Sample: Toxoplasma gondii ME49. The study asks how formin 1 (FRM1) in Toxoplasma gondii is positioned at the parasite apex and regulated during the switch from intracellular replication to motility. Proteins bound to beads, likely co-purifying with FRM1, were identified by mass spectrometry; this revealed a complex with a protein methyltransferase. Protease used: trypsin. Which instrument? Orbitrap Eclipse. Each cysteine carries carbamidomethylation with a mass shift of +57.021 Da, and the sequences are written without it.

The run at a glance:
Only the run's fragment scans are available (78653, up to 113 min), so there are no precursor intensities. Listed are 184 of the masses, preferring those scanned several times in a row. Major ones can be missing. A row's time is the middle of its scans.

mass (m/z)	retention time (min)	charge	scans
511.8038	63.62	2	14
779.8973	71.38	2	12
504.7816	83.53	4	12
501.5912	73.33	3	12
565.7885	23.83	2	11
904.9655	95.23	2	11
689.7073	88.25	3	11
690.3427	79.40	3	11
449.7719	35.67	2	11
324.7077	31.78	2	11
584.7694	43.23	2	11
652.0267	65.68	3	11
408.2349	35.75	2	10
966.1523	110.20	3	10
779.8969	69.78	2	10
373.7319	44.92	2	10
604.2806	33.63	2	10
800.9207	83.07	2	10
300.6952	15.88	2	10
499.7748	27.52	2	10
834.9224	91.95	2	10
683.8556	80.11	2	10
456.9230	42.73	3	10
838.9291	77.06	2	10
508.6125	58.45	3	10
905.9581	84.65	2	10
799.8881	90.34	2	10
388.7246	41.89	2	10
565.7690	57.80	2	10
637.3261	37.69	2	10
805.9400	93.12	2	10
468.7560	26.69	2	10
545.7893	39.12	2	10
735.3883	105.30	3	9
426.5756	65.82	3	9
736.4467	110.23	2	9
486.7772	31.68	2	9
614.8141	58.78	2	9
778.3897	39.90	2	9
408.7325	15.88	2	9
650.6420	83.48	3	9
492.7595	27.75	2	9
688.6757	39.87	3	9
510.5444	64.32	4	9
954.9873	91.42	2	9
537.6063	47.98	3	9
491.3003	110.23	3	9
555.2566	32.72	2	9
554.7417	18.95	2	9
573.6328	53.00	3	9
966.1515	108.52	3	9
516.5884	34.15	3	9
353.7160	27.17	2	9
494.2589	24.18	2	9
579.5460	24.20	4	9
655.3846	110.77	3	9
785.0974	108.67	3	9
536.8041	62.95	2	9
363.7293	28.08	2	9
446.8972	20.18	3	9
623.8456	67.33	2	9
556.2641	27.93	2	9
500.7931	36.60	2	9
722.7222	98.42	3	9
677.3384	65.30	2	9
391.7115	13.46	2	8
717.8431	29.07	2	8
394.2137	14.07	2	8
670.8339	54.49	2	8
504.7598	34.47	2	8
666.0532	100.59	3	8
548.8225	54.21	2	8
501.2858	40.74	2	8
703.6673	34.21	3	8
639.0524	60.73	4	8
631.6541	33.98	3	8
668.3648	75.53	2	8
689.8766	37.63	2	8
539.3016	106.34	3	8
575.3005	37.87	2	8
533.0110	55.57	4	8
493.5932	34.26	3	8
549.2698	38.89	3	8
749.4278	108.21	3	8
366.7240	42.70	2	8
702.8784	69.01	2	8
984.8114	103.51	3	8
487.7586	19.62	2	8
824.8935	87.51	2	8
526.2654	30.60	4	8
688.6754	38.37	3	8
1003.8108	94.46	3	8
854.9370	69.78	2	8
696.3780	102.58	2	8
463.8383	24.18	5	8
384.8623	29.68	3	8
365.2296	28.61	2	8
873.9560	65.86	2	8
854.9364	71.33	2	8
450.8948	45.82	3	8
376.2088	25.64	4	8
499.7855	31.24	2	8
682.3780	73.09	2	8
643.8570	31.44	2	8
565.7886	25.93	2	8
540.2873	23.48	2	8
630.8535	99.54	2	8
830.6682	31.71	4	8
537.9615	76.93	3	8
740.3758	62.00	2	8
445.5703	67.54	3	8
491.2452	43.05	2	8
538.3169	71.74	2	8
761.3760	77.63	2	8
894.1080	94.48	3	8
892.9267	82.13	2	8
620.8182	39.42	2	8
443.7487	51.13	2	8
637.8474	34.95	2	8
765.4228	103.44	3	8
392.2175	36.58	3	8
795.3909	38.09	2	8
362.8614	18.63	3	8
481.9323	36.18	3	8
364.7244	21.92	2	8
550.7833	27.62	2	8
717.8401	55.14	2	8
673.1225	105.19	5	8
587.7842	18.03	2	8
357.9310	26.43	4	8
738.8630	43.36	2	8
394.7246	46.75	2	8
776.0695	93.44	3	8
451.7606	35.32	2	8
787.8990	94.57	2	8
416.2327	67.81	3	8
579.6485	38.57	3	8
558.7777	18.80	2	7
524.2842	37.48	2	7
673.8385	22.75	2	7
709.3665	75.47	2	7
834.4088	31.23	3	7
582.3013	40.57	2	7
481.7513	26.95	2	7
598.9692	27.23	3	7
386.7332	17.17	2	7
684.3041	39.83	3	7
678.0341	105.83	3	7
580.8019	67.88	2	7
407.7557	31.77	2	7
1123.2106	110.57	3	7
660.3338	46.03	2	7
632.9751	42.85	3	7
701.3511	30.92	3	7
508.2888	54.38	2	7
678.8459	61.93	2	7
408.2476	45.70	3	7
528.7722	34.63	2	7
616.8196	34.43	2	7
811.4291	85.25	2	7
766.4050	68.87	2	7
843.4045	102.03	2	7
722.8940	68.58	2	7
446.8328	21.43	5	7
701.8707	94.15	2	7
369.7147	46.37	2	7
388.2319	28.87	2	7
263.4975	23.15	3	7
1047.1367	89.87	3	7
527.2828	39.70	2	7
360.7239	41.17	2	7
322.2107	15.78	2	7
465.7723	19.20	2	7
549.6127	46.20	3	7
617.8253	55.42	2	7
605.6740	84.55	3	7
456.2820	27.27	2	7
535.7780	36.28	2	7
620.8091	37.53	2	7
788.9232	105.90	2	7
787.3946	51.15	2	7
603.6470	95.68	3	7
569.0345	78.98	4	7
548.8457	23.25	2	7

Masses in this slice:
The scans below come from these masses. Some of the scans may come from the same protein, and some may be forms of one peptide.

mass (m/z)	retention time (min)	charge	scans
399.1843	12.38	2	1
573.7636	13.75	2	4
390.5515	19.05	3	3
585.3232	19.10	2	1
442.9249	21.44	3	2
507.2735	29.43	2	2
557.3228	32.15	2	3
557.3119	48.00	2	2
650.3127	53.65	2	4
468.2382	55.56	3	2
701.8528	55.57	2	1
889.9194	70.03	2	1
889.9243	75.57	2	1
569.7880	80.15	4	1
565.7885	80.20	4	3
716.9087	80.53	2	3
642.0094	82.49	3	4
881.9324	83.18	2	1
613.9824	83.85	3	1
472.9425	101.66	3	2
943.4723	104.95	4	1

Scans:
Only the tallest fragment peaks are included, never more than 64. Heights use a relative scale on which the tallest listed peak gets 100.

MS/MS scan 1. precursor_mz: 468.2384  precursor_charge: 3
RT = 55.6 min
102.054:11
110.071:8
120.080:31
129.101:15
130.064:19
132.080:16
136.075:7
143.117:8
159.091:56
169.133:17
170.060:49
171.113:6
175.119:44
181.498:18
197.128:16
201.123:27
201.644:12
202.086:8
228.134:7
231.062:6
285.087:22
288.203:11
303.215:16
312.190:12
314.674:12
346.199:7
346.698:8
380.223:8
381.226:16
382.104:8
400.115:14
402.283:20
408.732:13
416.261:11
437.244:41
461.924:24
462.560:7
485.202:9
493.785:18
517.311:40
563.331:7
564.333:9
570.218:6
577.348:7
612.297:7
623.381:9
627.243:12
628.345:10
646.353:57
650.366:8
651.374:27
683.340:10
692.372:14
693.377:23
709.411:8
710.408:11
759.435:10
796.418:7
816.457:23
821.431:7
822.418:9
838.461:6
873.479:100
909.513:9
Annotated peaks: y1 +R = 175.119, y2 +K = 303.215, y3 +V = 402.283, y3²⁺ = 201.644, y4 +D = 517.311, y5 +E = 646.353, y6 +L = 759.435, y6²⁺ = 380.223, y7 +G = 816.457, y7²⁺ = 408.732, y8 +G = 873.479, y8²⁺ = 437.244, y9²⁺ +I = 493.785, y5-H2O = 628.345, y5-H2O²⁺ = 314.674, precursor-NH3³⁺ = 462.560, internal IG-CO = 143.117, internal IG = 171.113, internal IGG = 228.134, internal DD = 231.062, imm. E = 102.054, imm. W = 159.091
Ranked matches:
  WDDIGGLEDVKR - 0.99

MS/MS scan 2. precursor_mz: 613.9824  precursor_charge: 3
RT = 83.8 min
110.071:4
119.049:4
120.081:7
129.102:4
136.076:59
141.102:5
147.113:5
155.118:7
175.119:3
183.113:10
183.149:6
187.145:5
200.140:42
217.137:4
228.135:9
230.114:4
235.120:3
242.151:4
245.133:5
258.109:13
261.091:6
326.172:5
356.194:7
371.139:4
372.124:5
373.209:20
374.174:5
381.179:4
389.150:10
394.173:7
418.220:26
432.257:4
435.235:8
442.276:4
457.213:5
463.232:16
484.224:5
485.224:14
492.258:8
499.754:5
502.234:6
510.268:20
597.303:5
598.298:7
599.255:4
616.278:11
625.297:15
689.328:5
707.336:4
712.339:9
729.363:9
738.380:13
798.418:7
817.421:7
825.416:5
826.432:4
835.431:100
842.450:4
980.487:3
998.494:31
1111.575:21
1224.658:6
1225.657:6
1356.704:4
Annotated peaks: y1 +K = 147.113, y3 +PE = 373.209, y4 +H = 510.268, y5 +D = 625.297, y6 +I = 738.380, y7 +P = 835.431, y7²⁺ = 418.220, y8 +Y = 998.494, y8²⁺ = 499.754, y9 +L = 1111.575, y10 +I = 1224.658, b2 +NL = 228.135, b3 +Q = 356.194, b5 +EM = 616.278, b6 +I = 729.363, b7 +L = 842.450, y1-H2O = 129.102, y4-H2O = 492.258, y7-H2O = 817.421, y8-H2O = 980.487, b5-NH3 = 599.255, b6-NH3 = 712.339, b7-NH3 = 825.416, a2 = 200.140, internal MI-CO = 217.137, internal QE-CO = 230.114, internal HP = 235.120, internal LQ = 242.151, internal MI = 245.133, internal QE = 258.109, internal EM = 261.091, internal PID = 326.172, internal QEM-H2O = 371.139, internal EMI = 374.174, internal QEM = 389.150, internal PIDH = 463.232, internal LQEM = 502.234, internal PIDHPE = 689.328, imm. H = 110.071, imm. Y = 136.076, y10+i = 1225.657
Ranked matches:
  NLQEMILYPIDHPEK - 0.99

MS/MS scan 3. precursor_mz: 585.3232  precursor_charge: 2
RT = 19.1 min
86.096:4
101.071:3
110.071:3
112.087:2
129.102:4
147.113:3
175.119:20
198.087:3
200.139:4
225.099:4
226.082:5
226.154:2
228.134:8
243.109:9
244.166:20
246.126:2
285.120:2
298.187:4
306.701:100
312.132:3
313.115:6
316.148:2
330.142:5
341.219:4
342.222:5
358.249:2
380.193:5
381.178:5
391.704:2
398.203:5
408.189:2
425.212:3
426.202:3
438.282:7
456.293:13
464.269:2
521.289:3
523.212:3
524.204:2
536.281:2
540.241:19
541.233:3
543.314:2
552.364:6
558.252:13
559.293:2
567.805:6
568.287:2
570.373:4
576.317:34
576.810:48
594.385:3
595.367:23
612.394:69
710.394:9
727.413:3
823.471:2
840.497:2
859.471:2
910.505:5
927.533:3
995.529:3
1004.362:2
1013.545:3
Annotated peaks: y1 +R = 175.119, y5 = 612.394, y5²⁺ = 306.701, y6 +D = 727.413, y7 +I = 840.497, y8 +S = 927.533, y8²⁺ = 464.269, y9²⁺ +N = 521.289, b2 +QN = 243.109, b3 +S = 330.142, b5 +ID = 558.252, b9 = 995.529, y5-NH3 = 595.367, y5-NH3²⁺ = 298.187, y6-NH3 = 710.394, y7-NH3 = 823.471, y8-NH3 = 910.505, b2-H2O = 225.099, b2-NH3 = 226.082, b3-H2O = 312.132, b3-NH3 = 313.115, b4-H2O = 425.212, b4-NH3 = 426.202, b5-H2O = 540.241, b5-NH3 = 541.233, a1 = 101.071, precursor-H2O²⁺ = 576.317, precursor-NH3²⁺ = 576.810, internal SID = 316.148, internal PALR = 438.282, imm. L/I = 86.096, imm. R-NH3 = 112.087
Ranked matches:
  QNSIDPALRR - 0.99

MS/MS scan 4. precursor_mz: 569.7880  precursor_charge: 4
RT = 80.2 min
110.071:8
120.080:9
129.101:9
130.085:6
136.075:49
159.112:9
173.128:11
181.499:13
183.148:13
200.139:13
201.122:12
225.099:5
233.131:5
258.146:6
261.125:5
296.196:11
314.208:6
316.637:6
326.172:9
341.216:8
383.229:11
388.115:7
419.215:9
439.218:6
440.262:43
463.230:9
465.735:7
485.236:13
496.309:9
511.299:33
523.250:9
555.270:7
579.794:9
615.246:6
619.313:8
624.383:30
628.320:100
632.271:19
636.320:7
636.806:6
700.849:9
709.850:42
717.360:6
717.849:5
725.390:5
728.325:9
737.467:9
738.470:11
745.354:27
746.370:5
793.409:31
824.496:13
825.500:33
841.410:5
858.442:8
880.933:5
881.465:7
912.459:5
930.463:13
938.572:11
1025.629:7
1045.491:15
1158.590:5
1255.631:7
Annotated peaks: y3 +YEK = 439.218, y6 +PEK = 793.409, y7 +H = 930.463, y7²⁺ = 465.735, y8 +D = 1045.491, y8²⁺ = 523.250, y9²⁺ +I = 579.794, y10 +P = 1255.631, y10²⁺ = 628.320, y10³⁺ = 419.215, y11²⁺ +Y = 709.850, b4 = 485.236, b5 +M[Oxidation] = 632.271, b6 +I = 745.354, b7 +L = 858.442, y1-H2O = 129.101, y1-NH3 = 130.085, y2-H2O = 258.146, y7-H2O = 912.459, y10-H2O²⁺ = 619.313, y11-H2O²⁺ = 700.849, b5-NH3 = 615.246, b6-NH3 = 728.325, b7-NH3 = 841.410, a2 = 200.139, a6 = 717.360, internal M[Oxidation]I-CO = 233.131, internal M[Oxidation]I = 261.125, internal PID = 326.172, internal PIDH = 463.230, imm. H = 110.071, imm. Y = 136.075
Ranked matches:
  NLQEM[Oxidation]ILYPIDHPEKYEK - 0.99
Probably mixed in: LSLSLLAPPAR, charge 2, m/z 569.35; its peaks: b2 = 201.122, b3 = 314.208, y4 = 440.262, y5 = 511.299, y6 = 624.383, y7 = 737.467, y8 = 824.496

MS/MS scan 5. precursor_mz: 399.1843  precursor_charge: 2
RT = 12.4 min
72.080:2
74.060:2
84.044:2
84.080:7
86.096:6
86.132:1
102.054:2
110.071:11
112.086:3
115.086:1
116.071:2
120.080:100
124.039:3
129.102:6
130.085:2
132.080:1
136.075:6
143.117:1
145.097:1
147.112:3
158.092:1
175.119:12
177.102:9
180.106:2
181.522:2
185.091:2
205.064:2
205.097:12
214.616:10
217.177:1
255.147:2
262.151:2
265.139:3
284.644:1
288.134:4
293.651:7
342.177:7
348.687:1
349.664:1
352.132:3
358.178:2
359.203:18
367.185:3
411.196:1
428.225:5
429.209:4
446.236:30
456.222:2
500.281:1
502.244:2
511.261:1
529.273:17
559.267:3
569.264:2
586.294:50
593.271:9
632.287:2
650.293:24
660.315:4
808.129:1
Annotated peaks: y1 +R = 175.119, y2 +S = 262.151, y3 +P = 359.203, y4 +S = 446.236, y5 +M[Oxidation] = 593.271, y6 +G = 650.293, b2 +FG = 205.097, b3 +M[Oxidation] = 352.132, y1-NH3 = 158.092, y3-NH3 = 342.177, y4-H2O = 428.225, y4-NH3 = 429.209, y4-H2O²⁺ = 214.616, y5-CH4SO = 529.273, y5-H2O²⁺ = 288.134, y6-CH4SO = 586.294, y6-H2O = 632.287, a2 = 177.102, precursor-CH4SO²⁺ = 367.185, internal SP = 185.091, internal GM[Oxidation] = 205.064, imm. R-NH3 = 112.086, imm. F = 120.080
Ranked matches:
  FGM[Oxidation]SPSR - 0.99

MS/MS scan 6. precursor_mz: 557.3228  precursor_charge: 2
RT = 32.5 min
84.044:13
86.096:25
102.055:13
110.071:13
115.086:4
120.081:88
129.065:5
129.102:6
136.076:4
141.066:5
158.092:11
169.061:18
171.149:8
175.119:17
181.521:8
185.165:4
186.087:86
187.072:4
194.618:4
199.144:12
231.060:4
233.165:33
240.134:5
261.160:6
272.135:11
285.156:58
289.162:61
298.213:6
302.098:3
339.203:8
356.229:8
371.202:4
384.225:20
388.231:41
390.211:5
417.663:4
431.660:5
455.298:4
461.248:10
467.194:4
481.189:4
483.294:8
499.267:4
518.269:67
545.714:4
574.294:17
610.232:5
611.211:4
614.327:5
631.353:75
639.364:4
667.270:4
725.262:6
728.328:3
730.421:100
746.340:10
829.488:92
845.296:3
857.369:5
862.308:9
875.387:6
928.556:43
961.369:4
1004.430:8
Annotated peaks: y1 +R = 175.119, y2 +N = 289.162, y3 +T = 390.211, y4 +A = 461.248, y5 +G = 518.269, y6 +I = 631.353, y7 +V = 730.421, y8 +V = 829.488, y9 +V = 928.556, b2 +GQ = 186.087, b3 +V = 285.156, b4 +V = 384.225, b5 +V = 483.294, y2-NH3 = 272.135, y6-NH3 = 614.327, b2-NH3 = 169.061, a2 = 158.092, a4 = 356.229, a5 = 455.298, internal GA = 129.065, internal VV-CO = 171.149, internal VV = 199.144, internal VVV = 298.213, imm. Q-NH3 = 84.044, imm. L/I = 86.096
Ranked matches:
  GQVVVIGATNR - 0.99

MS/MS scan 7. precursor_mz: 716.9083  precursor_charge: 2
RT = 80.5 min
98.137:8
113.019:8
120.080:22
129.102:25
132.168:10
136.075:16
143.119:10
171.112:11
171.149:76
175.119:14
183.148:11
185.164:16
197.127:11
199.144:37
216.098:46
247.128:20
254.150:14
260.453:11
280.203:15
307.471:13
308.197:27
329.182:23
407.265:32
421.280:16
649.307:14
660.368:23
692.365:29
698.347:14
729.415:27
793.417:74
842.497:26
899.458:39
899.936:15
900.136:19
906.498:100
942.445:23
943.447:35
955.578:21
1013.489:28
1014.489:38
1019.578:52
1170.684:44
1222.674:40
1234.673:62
Annotated peaks: y6 = 692.365, y7 +T = 793.417, y8 +L = 906.498, y9 +L = 1019.578, y11 +SQ = 1234.673, b2 +VV = 199.144, y1-H2O = 129.102, y7-CH4SO = 729.415, y8-CH4SO = 842.497, y9-CH4SO = 955.578, a2 = 171.149, internal SQL = 329.182
Ranked matches:
  VVSQLLTLM[Oxidation]DGLK - 0.90
Probably mixed in: LPPLLPSPDAGLSR, charge 2, m/z 716.91; its peaks: y1 = 175.119, b3 = 308.197, b4 = 421.280, y9 = 899.458, y12 = 1222.674

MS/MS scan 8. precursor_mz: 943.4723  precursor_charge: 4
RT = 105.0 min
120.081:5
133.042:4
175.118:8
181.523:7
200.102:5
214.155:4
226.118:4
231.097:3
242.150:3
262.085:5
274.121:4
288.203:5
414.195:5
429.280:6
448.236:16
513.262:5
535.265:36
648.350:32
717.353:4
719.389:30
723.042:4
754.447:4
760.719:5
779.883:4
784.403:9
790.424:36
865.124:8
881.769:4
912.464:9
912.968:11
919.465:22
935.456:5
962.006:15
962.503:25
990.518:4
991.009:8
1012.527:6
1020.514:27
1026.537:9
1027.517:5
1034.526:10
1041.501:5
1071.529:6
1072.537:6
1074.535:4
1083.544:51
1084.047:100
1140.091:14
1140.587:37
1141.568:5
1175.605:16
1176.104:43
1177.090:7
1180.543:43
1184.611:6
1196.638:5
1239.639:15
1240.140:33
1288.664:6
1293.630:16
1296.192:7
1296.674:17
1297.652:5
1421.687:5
Annotated peaks: y1 +R = 175.118, y2 +I = 288.203, y3 +C = 448.236, y4 +S = 535.265, y5 +L = 648.350, y6 +A = 719.389, y7 +A = 790.424, y8 +E = 919.465, y9 +T = 1020.514, y10 +C = 1180.543, y11 +L = 1293.630, y12 +Q = 1421.687, b4 = 414.195, b5 +V = 513.262, b7 +KL = 754.447, b9 +EE = 1012.527, b11 +LA = 1196.638, b17²⁺ = 912.464, b18²⁺ +V = 962.006, b19²⁺ +G = 990.518, b21²⁺ +AD = 1083.544, b22²⁺ +L = 1140.091, b23²⁺ +A = 1175.605, b24²⁺ +Q = 1239.639, b25²⁺ +L = 1296.192, b21-H2O²⁺ = 1074.535, internal AQ = 200.102, internal QL-CO = 214.155, internal TE = 231.097, internal QL = 242.150, internal CT = 262.085, internal LC = 274.121, imm. F = 120.081, imm. C(cam) = 133.042, b17²⁺+i = 912.968, b18²⁺+i = 962.503, b21²⁺+i = 1084.047, b22²⁺+i = 1140.587, b23²⁺+i = 1176.104, b24²⁺+i = 1240.140
Ranked matches:
  LANDVKLEELAANTHGFVGADLAQLCTEAALSCIR - 0.90

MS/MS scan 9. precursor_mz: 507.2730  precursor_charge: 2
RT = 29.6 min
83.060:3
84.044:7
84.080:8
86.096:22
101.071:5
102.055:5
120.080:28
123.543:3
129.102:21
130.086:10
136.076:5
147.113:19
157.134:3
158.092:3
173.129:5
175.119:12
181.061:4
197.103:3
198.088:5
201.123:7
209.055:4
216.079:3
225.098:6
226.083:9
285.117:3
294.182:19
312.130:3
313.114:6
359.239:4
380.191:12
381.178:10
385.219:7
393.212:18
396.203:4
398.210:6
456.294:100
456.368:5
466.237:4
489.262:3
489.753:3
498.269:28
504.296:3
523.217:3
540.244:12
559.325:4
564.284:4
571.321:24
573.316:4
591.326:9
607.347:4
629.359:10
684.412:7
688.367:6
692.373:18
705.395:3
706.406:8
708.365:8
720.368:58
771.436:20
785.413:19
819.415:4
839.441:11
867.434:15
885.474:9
Compared with scan 3, this peptide measures about 156.10 Da lighter. Shared peaks include scan 3's y1. Shifted by that mass: scan 3's b9 to 839.441 (b8 here), y5 to 456.294 (y4 here), y6 to 571.321 (y5 here), y7 to 684.412 (y6 here), y8 to 771.436 (y7 here).
Annotated peaks: y1 +R = 175.119, y3 +AL = 359.239, y4 +P = 456.294, y5 +D = 571.321, y6 +I = 684.412, y7 +S = 771.436, y8 +N = 885.474, b8 = 839.441, y1-NH3 = 158.092, b2-H2O = 225.098, b2-NH3 = 226.083, b3-H2O = 312.130, b3-NH3 = 313.114, b5-H2O = 540.244, a1 = 101.071, precursor-H2O²⁺ = 498.269, internal SI-CO = 173.129, internal SI = 201.123, imm. Q-NH3 = 84.044, imm. L/I = 86.096
Ranked matches:
  QNSIDPALR - 0.99
Probably mixed in: RVTFSEFK, charge 2, m/z 507.27; its peaks: y1 = 147.113, y2 = 294.182, b4 = 504.296, b5 = 591.326, b6 = 720.368, b7 = 867.434

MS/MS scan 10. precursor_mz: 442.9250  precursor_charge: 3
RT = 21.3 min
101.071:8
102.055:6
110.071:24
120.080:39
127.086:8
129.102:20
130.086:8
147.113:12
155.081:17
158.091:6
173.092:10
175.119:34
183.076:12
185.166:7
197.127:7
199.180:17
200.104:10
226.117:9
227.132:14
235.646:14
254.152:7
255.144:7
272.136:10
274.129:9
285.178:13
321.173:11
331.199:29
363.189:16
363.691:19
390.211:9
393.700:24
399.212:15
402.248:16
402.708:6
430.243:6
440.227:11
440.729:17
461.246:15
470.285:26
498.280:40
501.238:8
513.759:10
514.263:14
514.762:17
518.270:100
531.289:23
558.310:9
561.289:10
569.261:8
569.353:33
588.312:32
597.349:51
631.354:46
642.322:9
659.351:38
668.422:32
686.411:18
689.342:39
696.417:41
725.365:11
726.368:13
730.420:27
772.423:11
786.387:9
Against scan 6, the neutral mass is about 213.12 Da heavier. Recurring here: that scan's y1, y3, y4, y5, y6 and y7. Shifted by that mass: scan 6's b2 to 399.212 (b4 here), b3 to 498.280 (b5 here), b4 to 597.349 (b6 here), b5 to 696.417 (b7 here).
Annotated peaks: y1 +R = 175.119, y3 +TN = 390.211, y4 +A = 461.246, y5 +G = 518.270, y6 +I = 631.354, y7 +V = 730.420, b4 = 399.212, b5 +V = 498.280, b6 +V = 597.349, b7 +V = 696.417, y1-NH3 = 158.091, y2-NH3 = 272.136, y5-NH3 = 501.238, a5 = 470.285, a6 = 569.353, a7 = 668.422, imm. Q = 101.071
Ranked matches:
  GRGQVVVIGATNR - 0.99

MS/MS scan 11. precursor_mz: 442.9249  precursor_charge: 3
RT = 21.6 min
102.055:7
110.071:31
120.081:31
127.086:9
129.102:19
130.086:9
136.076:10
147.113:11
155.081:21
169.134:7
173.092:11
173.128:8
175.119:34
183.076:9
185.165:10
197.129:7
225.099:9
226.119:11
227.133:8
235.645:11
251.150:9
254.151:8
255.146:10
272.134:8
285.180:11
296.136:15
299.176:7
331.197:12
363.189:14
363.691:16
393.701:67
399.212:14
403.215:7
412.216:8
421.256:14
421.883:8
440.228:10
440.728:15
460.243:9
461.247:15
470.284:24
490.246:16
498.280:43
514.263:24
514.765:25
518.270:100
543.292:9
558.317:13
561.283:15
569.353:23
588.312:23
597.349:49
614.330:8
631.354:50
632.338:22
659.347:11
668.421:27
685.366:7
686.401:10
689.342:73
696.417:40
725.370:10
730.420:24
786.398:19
The same precursor as scan 10 and at about the same time. Shared peaks include scan 10's b5, b6, b7, y1, y4, y5, y6 and y7.
Annotated peaks: y1 +R = 175.119, y4 +ATN = 461.247, y5 +G = 518.270, y6 +I = 631.354, y7 +V = 730.420, b4 = 399.212, b5 +V = 498.280, b6 +V = 597.349, b6²⁺ = 299.176, b7 +V = 696.417, y2-NH3 = 272.134, y6-NH3 = 614.330, a5 = 470.284, a6 = 569.353, a7 = 668.421
Ranked matches:
  GRGQVVVIGATNR - 0.99

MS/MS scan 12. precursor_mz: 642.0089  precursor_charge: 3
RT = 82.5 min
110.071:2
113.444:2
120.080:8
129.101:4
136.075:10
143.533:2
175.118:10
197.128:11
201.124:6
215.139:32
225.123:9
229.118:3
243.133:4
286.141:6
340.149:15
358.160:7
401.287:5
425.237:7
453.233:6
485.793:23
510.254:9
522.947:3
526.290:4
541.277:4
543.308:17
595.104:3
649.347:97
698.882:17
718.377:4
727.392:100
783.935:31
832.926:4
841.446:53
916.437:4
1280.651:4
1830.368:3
Annotated peaks: y1 +R = 175.118, y3 +IL = 401.287, y8²⁺ = 485.793, y9²⁺ +D = 543.308, y11²⁺ +PD = 649.347, y12²⁺ +V = 698.882, y13²⁺ +G = 727.392, y14²⁺ +I = 783.935, y15²⁺ +D = 841.446, b2 +EI = 243.133, b3 +D = 358.160, y11-NH3 = 1280.651, b2-H2O = 225.123, b3-H2O = 340.149, b4-H2O = 453.233, b5-H2O = 510.254, a2 = 215.139, internal VP = 197.128, internal ID-CO = 201.124, internal ID = 229.118, internal DIG = 286.141
Ranked matches:
  EIDIGVPDDNGRLEILR - 0.99

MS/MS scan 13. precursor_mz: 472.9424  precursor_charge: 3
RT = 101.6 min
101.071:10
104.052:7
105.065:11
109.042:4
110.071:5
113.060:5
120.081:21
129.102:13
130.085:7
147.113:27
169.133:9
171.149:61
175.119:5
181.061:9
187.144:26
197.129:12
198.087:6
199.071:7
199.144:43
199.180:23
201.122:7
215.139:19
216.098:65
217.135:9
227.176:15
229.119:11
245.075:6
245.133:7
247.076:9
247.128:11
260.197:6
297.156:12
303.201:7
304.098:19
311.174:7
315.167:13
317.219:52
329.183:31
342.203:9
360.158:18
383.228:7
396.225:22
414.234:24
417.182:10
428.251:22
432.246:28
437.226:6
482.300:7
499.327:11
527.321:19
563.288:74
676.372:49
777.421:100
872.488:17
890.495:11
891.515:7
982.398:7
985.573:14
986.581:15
Against scan 7, the neutral mass is about 16.00 Da lighter. Shared peaks include scan 7's b2. Shifted by that mass: that scan's y6 to 676.372, y7 to 777.421, y8 to 890.495.
Annotated peaks: y1 +K = 147.113, y2 +L = 260.197, y3 +G = 317.219, y4 +D = 432.246, y5 +M = 563.288, y6 +L = 676.372, y7 +T = 777.421, y8 +L = 890.495, b2 +VV = 199.144, b4 +SQ = 414.234, b5 +L = 527.321, b9 = 985.573, y1-H2O = 129.102, y1-NH3 = 130.085, y8-H2O = 872.488, b4-H2O = 396.225, a2 = 171.149, a5 = 499.327, internal LT-CO = 187.144, internal LT-H2O = 197.129, internal SQ-H2O = 198.087, internal LL-CO = 199.180, internal LT = 215.139, internal SQ = 216.098, internal LM-CO = 217.135, internal LL = 227.176, internal LM = 245.133, internal MD = 247.076, internal VSQ-H2O = 297.156, internal MDG = 304.098, internal SQL-H2O = 311.174, internal VSQ = 315.167, internal SQL = 329.183, internal LMD = 360.158, internal LMDG = 417.182, internal VSQL = 428.251, imm. Q = 101.071, imm. M = 104.052, b9+i = 986.581
Ranked matches:
  VVSQLLTLMDGLK - 0.99

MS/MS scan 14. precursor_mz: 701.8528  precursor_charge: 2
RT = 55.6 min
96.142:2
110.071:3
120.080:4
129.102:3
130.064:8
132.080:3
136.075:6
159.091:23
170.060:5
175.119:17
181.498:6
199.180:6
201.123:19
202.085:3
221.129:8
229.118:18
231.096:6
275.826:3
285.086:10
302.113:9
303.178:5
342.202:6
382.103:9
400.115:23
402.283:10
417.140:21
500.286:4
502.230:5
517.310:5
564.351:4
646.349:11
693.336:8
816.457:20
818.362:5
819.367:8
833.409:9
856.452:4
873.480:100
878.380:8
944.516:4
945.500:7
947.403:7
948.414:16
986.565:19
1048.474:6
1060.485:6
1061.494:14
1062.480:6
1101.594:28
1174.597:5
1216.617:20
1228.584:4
The same neutral mass as scan 1, at another charge and at about the same time. Recurring here: scan 1's y1, y3, y4, y5, y7 and y8.
Annotated peaks: y1 +R = 175.119, y3 +VK = 402.283, y4 +D = 517.310, y5 +E = 646.349, y7 +GL = 816.457, y8 +G = 873.480, y9 +I = 986.565, y10 +D = 1101.594, y11 +D = 1216.617, b2 +WD = 302.113, b3 +D = 417.140, b11 = 1228.584, y4-NH3 = 500.286, y8-NH3 = 856.452, precursor-NH3²⁺ = 693.336, internal DI-CO = 201.123, internal DI = 229.118, imm. W = 159.091
Ranked matches:
  WDDIGGLEDVKR - 0.99

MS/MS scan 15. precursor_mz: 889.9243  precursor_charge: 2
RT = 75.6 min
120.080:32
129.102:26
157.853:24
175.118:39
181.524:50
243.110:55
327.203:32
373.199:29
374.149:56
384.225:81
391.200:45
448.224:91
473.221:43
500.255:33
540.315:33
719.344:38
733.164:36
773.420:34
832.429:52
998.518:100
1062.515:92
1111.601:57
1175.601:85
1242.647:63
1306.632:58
Annotated peaks: y3 +PM[Oxidation]K = 391.200, y4 +G = 448.224, y7 +DGV = 719.344, y8 +I = 832.429, y10 +TE = 1062.515, y11 +L = 1175.601, y12 +M = 1306.632, b4 = 473.221, y1-H2O = 129.102, y3-CH4SO = 327.203, y4-CH4SO = 384.225, y6-CH4SO = 540.315, y10-CH4SO = 998.518, y11-CH4SO = 1111.601, y12-CH4SO = 1242.647, internal MNQ = 374.149
Ranked matches:
  VMNQMLTEIDGVGPM[Oxidation]K - 0.90

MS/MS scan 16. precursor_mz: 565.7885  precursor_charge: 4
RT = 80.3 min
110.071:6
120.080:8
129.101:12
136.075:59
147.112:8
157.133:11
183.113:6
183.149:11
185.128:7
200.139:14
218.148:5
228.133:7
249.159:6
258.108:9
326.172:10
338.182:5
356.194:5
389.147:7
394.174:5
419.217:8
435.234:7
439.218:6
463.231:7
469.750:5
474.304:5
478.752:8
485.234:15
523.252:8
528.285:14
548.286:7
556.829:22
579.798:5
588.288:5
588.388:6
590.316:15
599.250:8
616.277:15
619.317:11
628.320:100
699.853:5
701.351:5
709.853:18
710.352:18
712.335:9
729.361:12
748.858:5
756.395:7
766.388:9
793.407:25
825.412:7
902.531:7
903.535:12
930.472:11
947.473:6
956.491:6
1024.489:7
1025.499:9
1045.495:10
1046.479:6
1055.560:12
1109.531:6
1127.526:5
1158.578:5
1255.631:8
Compared with scan 4, the neutral mass is about 16.00 Da lighter. The peaks in common include scan 4's y7, y8, y8²⁺, y9²⁺, y10, y10²⁺, y10³⁺ and y11²⁺. Moved by the same mass: that scan's b5 to 616.277, b6 to 729.361.
Annotated peaks: y1 +K = 147.112, y3 +YE = 439.218, y6 +PEK = 793.407, y7 +H = 930.472, y8 +D = 1045.495, y8²⁺ = 523.252, y9 +I = 1158.578, y9²⁺ = 579.798, y10 +P = 1255.631, y10²⁺ = 628.320, y10³⁺ = 419.217, y11²⁺ +Y = 709.853, y12²⁺ +L = 766.388, b2 +NL = 228.133, b3 +Q = 356.194, b4 +E = 485.234, b5 +M = 616.277, b6 +I = 729.361, y1-H2O = 129.101, y10-H2O²⁺ = 619.317, b3-H2O = 338.182, b5-NH3 = 599.250, b6-NH3 = 712.335, b7-NH3 = 825.412, a2 = 200.139, internal QE = 258.108, internal PID = 326.172, internal QEM = 389.147, internal PIDH = 463.231, imm. H = 110.071, imm. Y = 136.075, y11²⁺+i = 710.352
Ranked matches:
  NLQEMILYPIDHPEKYEK - 0.99

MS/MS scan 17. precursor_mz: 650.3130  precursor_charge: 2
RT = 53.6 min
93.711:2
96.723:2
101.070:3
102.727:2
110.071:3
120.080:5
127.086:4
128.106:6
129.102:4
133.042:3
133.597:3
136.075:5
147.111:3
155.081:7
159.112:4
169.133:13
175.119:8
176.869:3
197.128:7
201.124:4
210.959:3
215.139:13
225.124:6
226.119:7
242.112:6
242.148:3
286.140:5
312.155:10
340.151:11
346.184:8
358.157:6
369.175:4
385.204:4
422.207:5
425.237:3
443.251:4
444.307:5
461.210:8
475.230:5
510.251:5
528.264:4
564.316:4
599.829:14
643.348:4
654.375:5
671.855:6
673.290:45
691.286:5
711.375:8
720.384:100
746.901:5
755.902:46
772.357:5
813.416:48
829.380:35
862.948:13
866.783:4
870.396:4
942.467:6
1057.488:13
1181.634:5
Annotated peaks: y1 +R = 175.119, y3 +NG = 346.184, y4 +D = 461.210, y6 +PD = 673.290, y7 +V = 772.357, y8 +G = 829.380, y9 +I = 942.467, y10 +D = 1057.488, b3 +EID = 358.157, b5 +IG = 528.264, b2-H2O = 225.124, b3-H2O = 340.151, b5-H2O = 510.251, a2 = 215.139, internal DIG = 286.140, internal VPD = 312.155, internal GVPD = 369.175
Ranked matches:
  EIDIGVPDDNGR - 0.99

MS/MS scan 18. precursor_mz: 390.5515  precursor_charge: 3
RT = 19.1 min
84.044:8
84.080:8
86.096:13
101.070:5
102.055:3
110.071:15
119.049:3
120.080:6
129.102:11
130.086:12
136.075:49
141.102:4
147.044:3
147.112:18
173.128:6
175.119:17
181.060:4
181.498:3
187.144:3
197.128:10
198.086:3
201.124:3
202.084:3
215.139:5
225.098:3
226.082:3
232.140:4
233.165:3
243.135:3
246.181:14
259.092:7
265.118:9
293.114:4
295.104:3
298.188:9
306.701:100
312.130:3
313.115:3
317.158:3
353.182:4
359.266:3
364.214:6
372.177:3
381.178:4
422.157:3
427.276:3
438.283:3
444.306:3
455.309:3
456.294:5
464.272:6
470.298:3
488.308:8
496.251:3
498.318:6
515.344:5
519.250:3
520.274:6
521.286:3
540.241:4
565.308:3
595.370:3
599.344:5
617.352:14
Same neutral mass as scan 3, at another charge and at about the same time. Recurring here: scan 3's y1, y5²⁺, y8²⁺ and y9²⁺.
Annotated peaks: y1 +R = 175.119, y3 +LR = 444.306, y4 +A = 515.344, y5²⁺ +P = 306.701, y6²⁺ +D = 364.214, y8²⁺ +SI = 464.272, y9²⁺ +N = 521.286, y3-NH3 = 427.276, y4-NH3 = 498.318, y5-NH3 = 595.370, y5-NH3²⁺ = 298.188, b2-H2O = 225.098, b2-NH3 = 226.082, b3-H2O = 312.130, b3-NH3 = 313.115, b5-H2O = 540.241, a1 = 101.070, internal PALR = 438.283, imm. Q-NH3 = 84.044, imm. L/I = 86.096
Ranked matches:
  QNSIDPALRR - 0.99

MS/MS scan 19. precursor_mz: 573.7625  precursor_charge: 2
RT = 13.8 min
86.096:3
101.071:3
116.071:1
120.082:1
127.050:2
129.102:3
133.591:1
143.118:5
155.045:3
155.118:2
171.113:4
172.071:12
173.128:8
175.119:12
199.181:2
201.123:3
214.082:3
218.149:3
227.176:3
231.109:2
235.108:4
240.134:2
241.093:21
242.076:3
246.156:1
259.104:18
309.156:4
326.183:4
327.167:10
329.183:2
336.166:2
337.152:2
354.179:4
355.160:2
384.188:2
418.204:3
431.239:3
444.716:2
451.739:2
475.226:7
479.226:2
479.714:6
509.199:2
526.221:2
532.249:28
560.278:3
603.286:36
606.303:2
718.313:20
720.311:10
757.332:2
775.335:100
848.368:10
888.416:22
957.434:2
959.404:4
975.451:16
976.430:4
Annotated peaks: y1 +R = 175.119, y4 +AGD = 418.204, y5 +G = 475.226, y6 +G = 532.249, y7 +A = 603.286, y8 +D = 718.313, y9 +G = 775.335, y10 +L = 888.416, y10²⁺ = 444.716, y11 +S = 975.451, b2 +GN = 172.071, b3 +S = 259.104, y9-H2O = 757.332, y11-H2O = 957.434, y11-H2O²⁺ = 479.226, y11-NH3²⁺ = 479.714, b2-NH3 = 155.045, b3-H2O = 241.093, b3-NH3 = 242.076, b4-H2O = 354.179, b4-NH3 = 355.160, b6-H2O = 526.221, a3 = 231.109, internal SL-CO = 173.128, internal SL = 201.123, imm. L/I = 86.096
Ranked matches:
  GNSLGDAGGAGDR - 0.99
Probably mixed in: GLQQCENAAR, charge 2, m/z 573.77; its peaks: b2 = 171.113, y2 = 246.156, y4 = 431.239, y5 = 560.278, y6 = 720.311, y7 = 848.368, y8 = 976.430

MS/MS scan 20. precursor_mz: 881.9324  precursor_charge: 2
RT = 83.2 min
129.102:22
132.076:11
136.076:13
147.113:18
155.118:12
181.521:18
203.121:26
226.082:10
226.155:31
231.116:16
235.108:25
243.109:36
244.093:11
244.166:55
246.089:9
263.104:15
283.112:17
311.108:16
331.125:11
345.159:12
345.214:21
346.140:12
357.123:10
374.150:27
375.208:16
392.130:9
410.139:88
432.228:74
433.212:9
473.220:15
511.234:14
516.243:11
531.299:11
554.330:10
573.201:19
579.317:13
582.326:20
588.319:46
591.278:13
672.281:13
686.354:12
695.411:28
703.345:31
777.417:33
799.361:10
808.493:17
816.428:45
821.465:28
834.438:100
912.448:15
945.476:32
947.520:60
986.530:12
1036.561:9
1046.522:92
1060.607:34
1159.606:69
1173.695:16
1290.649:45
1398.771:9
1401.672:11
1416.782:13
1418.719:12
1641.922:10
Compared with scan 15, the neutral mass is about 15.98 Da lighter. Shared peaks include scan 15's b4. Shifted by that mass: that scan's y3 to 375.208, y4 to 432.228, y7 to 703.345, y8 to 816.428, y10 to 1046.522.
Annotated peaks: y1 +K = 147.113, y3 +PM = 375.208, y4 +G = 432.228, y5 +V = 531.299, y6 +G = 588.319, y7 +D = 703.345, y8 +I = 816.428, y9 +E = 945.476, y10 +T = 1046.522, y11 +L = 1159.606, y12 +M = 1290.649, y13 +Q = 1418.719, b2 +VM = 231.116, b3 +N = 345.159, b4 +Q = 473.220, y1-H2O = 129.102, y13-NH3 = 1401.672, a2 = 203.121, internal MNQ = 374.150
Ranked matches:
  VMNQMLTEIDGVGPMK - 0.95

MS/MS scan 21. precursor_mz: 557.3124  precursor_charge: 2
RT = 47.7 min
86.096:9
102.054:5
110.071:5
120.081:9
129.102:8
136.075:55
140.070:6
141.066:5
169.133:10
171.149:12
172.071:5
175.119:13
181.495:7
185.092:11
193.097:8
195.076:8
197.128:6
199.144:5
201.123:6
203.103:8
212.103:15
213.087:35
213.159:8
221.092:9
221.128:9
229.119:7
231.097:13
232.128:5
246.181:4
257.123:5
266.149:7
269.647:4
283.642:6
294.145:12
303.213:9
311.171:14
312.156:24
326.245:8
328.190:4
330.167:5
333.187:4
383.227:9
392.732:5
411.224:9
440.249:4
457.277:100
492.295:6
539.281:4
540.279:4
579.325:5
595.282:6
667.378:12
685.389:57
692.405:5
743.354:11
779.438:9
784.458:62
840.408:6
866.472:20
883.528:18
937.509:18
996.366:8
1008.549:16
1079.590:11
Annotated peaks: y2 +VK = 246.181, y4 +PN = 457.277, y6 +EV = 685.389, y7 +V = 784.458, y7²⁺ = 392.732, y8 +V = 883.528, b2 +ET = 231.097, b3 +V = 330.167, y1-H2O = 129.102, y4-NH3 = 440.249, y6-H2O = 667.378, b2-H2O = 213.087, b3-H2O = 312.156, b4-H2O = 411.224, a1 = 102.054, a2 = 203.103, internal VP-CO = 169.133, internal VV-CO = 171.149, internal VP = 197.128, internal VV = 199.144, internal TV = 201.123, internal PN = 212.103, internal VE = 229.119, internal VPN = 311.171, internal VVE = 328.190
Ranked matches:
  ETVVEVPNVK - 0.99

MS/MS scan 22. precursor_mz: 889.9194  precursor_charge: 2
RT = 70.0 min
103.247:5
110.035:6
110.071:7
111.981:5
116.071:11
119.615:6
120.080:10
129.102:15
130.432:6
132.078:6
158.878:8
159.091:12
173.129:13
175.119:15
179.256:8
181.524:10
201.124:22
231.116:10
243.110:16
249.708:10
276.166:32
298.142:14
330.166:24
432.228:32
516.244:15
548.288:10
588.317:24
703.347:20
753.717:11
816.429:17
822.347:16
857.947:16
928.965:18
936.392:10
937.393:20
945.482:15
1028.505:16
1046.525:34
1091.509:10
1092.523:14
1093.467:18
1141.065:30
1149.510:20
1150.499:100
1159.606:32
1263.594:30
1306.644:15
Compared with scan 20, this peptide measures about 15.97 Da heavier. Recurring here: scan 20's b2, y4, y6, y7, y8, y9, y10 and y11. Moved by the same mass: scan 20's y12 to 1306.644.
Annotated peaks: y4 = 432.228, y6 +GV = 588.317, y7 +D = 703.347, y8 +I = 816.429, y9 +E = 945.482, y10 +T = 1046.525, y11 +L = 1159.606, y12 +M[Oxidation] = 1306.644, b2 +VM = 231.116, y1-H2O = 129.102, y10-H2O = 1028.505
Ranked matches:
  VMNQM[Oxidation]LTEIDGVGPMK - 0.90

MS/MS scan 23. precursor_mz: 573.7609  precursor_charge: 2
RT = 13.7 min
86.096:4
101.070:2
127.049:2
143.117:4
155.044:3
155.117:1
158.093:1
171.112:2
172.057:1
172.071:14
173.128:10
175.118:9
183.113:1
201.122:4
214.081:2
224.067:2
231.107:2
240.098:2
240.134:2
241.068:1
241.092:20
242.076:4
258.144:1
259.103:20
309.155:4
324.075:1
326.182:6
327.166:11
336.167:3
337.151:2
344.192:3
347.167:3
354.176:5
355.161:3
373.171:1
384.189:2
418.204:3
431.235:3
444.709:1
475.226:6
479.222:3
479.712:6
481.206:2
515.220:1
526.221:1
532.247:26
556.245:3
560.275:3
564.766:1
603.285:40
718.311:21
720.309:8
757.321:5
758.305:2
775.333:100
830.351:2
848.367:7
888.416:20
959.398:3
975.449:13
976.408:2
Same precursor as scan 19 and at about the same time. The peaks in common include scan 19's y5, y6, y7, y8, y9, y10, y10²⁺ and y11.
Annotated peaks: y1 +R = 175.118, y3 +GD = 347.167, y4 +A = 418.204, y5 +G = 475.226, y6 +G = 532.247, y7 +A = 603.285, y8 +D = 718.311, y9 +G = 775.333, y10 +L = 888.416, y10²⁺ = 444.709, y11 +S = 975.449, b2 +GN = 172.071, b3 +S = 259.103, y1-NH3 = 158.093, y6-NH3 = 515.220, y9-H2O = 757.321, y9-NH3 = 758.305, y11-H2O²⁺ = 479.222, y11-NH3²⁺ = 479.712, b2-NH3 = 155.044, b3-H2O = 241.092, b3-NH3 = 242.076, b4-H2O = 354.176, b4-NH3 = 355.161, b6-H2O = 526.221, a3 = 231.107, internal SL-CO = 173.128, internal SL-H2O = 183.113, internal SL = 201.122, internal SLG-H2O = 240.134, internal SLG = 258.144, internal SLGD = 373.171, imm. L/I = 86.096
Ranked matches:
  GNSLGDAGGAGDR - 0.99
Probably mixed in: GLQQCENAAR, charge 2, m/z 573.77; its peaks: b2 = 171.112, y4 = 431.235, y5 = 560.275, y6 = 720.309, b7 = 830.351, y7 = 848.367

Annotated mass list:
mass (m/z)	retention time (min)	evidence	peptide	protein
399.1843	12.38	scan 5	FGM[Oxidation]SPSR	CDC48CY
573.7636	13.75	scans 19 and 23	GNSLGDAGGAGDR	CDC48CY
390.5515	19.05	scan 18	QNSIDPALRR	CDC48CY
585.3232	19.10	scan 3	QNSIDPALRR	CDC48CY
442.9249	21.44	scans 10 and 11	GRGQVVVIGATNR	CDC48CY
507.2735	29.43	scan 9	QNSIDPALR	CDC48CY
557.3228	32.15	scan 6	GQVVVIGATNR	CDC48CY
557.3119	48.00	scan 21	ETVVEVPNVK	CDC48CY
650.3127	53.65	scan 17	EIDIGVPDDNGR	CDC48CY
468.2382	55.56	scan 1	WDDIGGLEDVKR	CDC48CY
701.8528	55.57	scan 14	WDDIGGLEDVKR	CDC48CY
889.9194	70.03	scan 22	VMNQM[Oxidation]LTEIDGVGPMK	CDC48CY
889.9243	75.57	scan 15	VMNQMLTEIDGVGPM[Oxidation]K	CDC48CY
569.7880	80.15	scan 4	NLQEM[Oxidation]ILYPIDHPEKYEK	CDC48CY
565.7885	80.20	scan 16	NLQEMILYPIDHPEKYEK	CDC48CY
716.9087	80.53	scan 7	VVSQLLTLM[Oxidation]DGLK	CDC48CY
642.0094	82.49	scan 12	EIDIGVPDDNGRLEILR	CDC48CY
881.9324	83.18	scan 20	VMNQMLTEIDGVGPMK	CDC48CY
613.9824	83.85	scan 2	NLQEMILYPIDHPEK	CDC48CY
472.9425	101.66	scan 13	VVSQLLTLMDGLK	CDC48CY
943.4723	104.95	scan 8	LANDVKLEELAANTHGFVGADLAQLCTEAALSCIR	CDC48CY

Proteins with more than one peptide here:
- Scans 1, 2, 3, 4, 5, 6, 7, 8, 9, 10, 11, 12, 13, 14, 15, 16, 17, 18, 19, 20, 21, 22 and 23: 15 peptides of Cell division protein CDC48CY (CDC48CY, A0A125YX45). These scans cover residues 330-365, 372-388, 396-430, 472-518 and 593-621 of its 811 residues.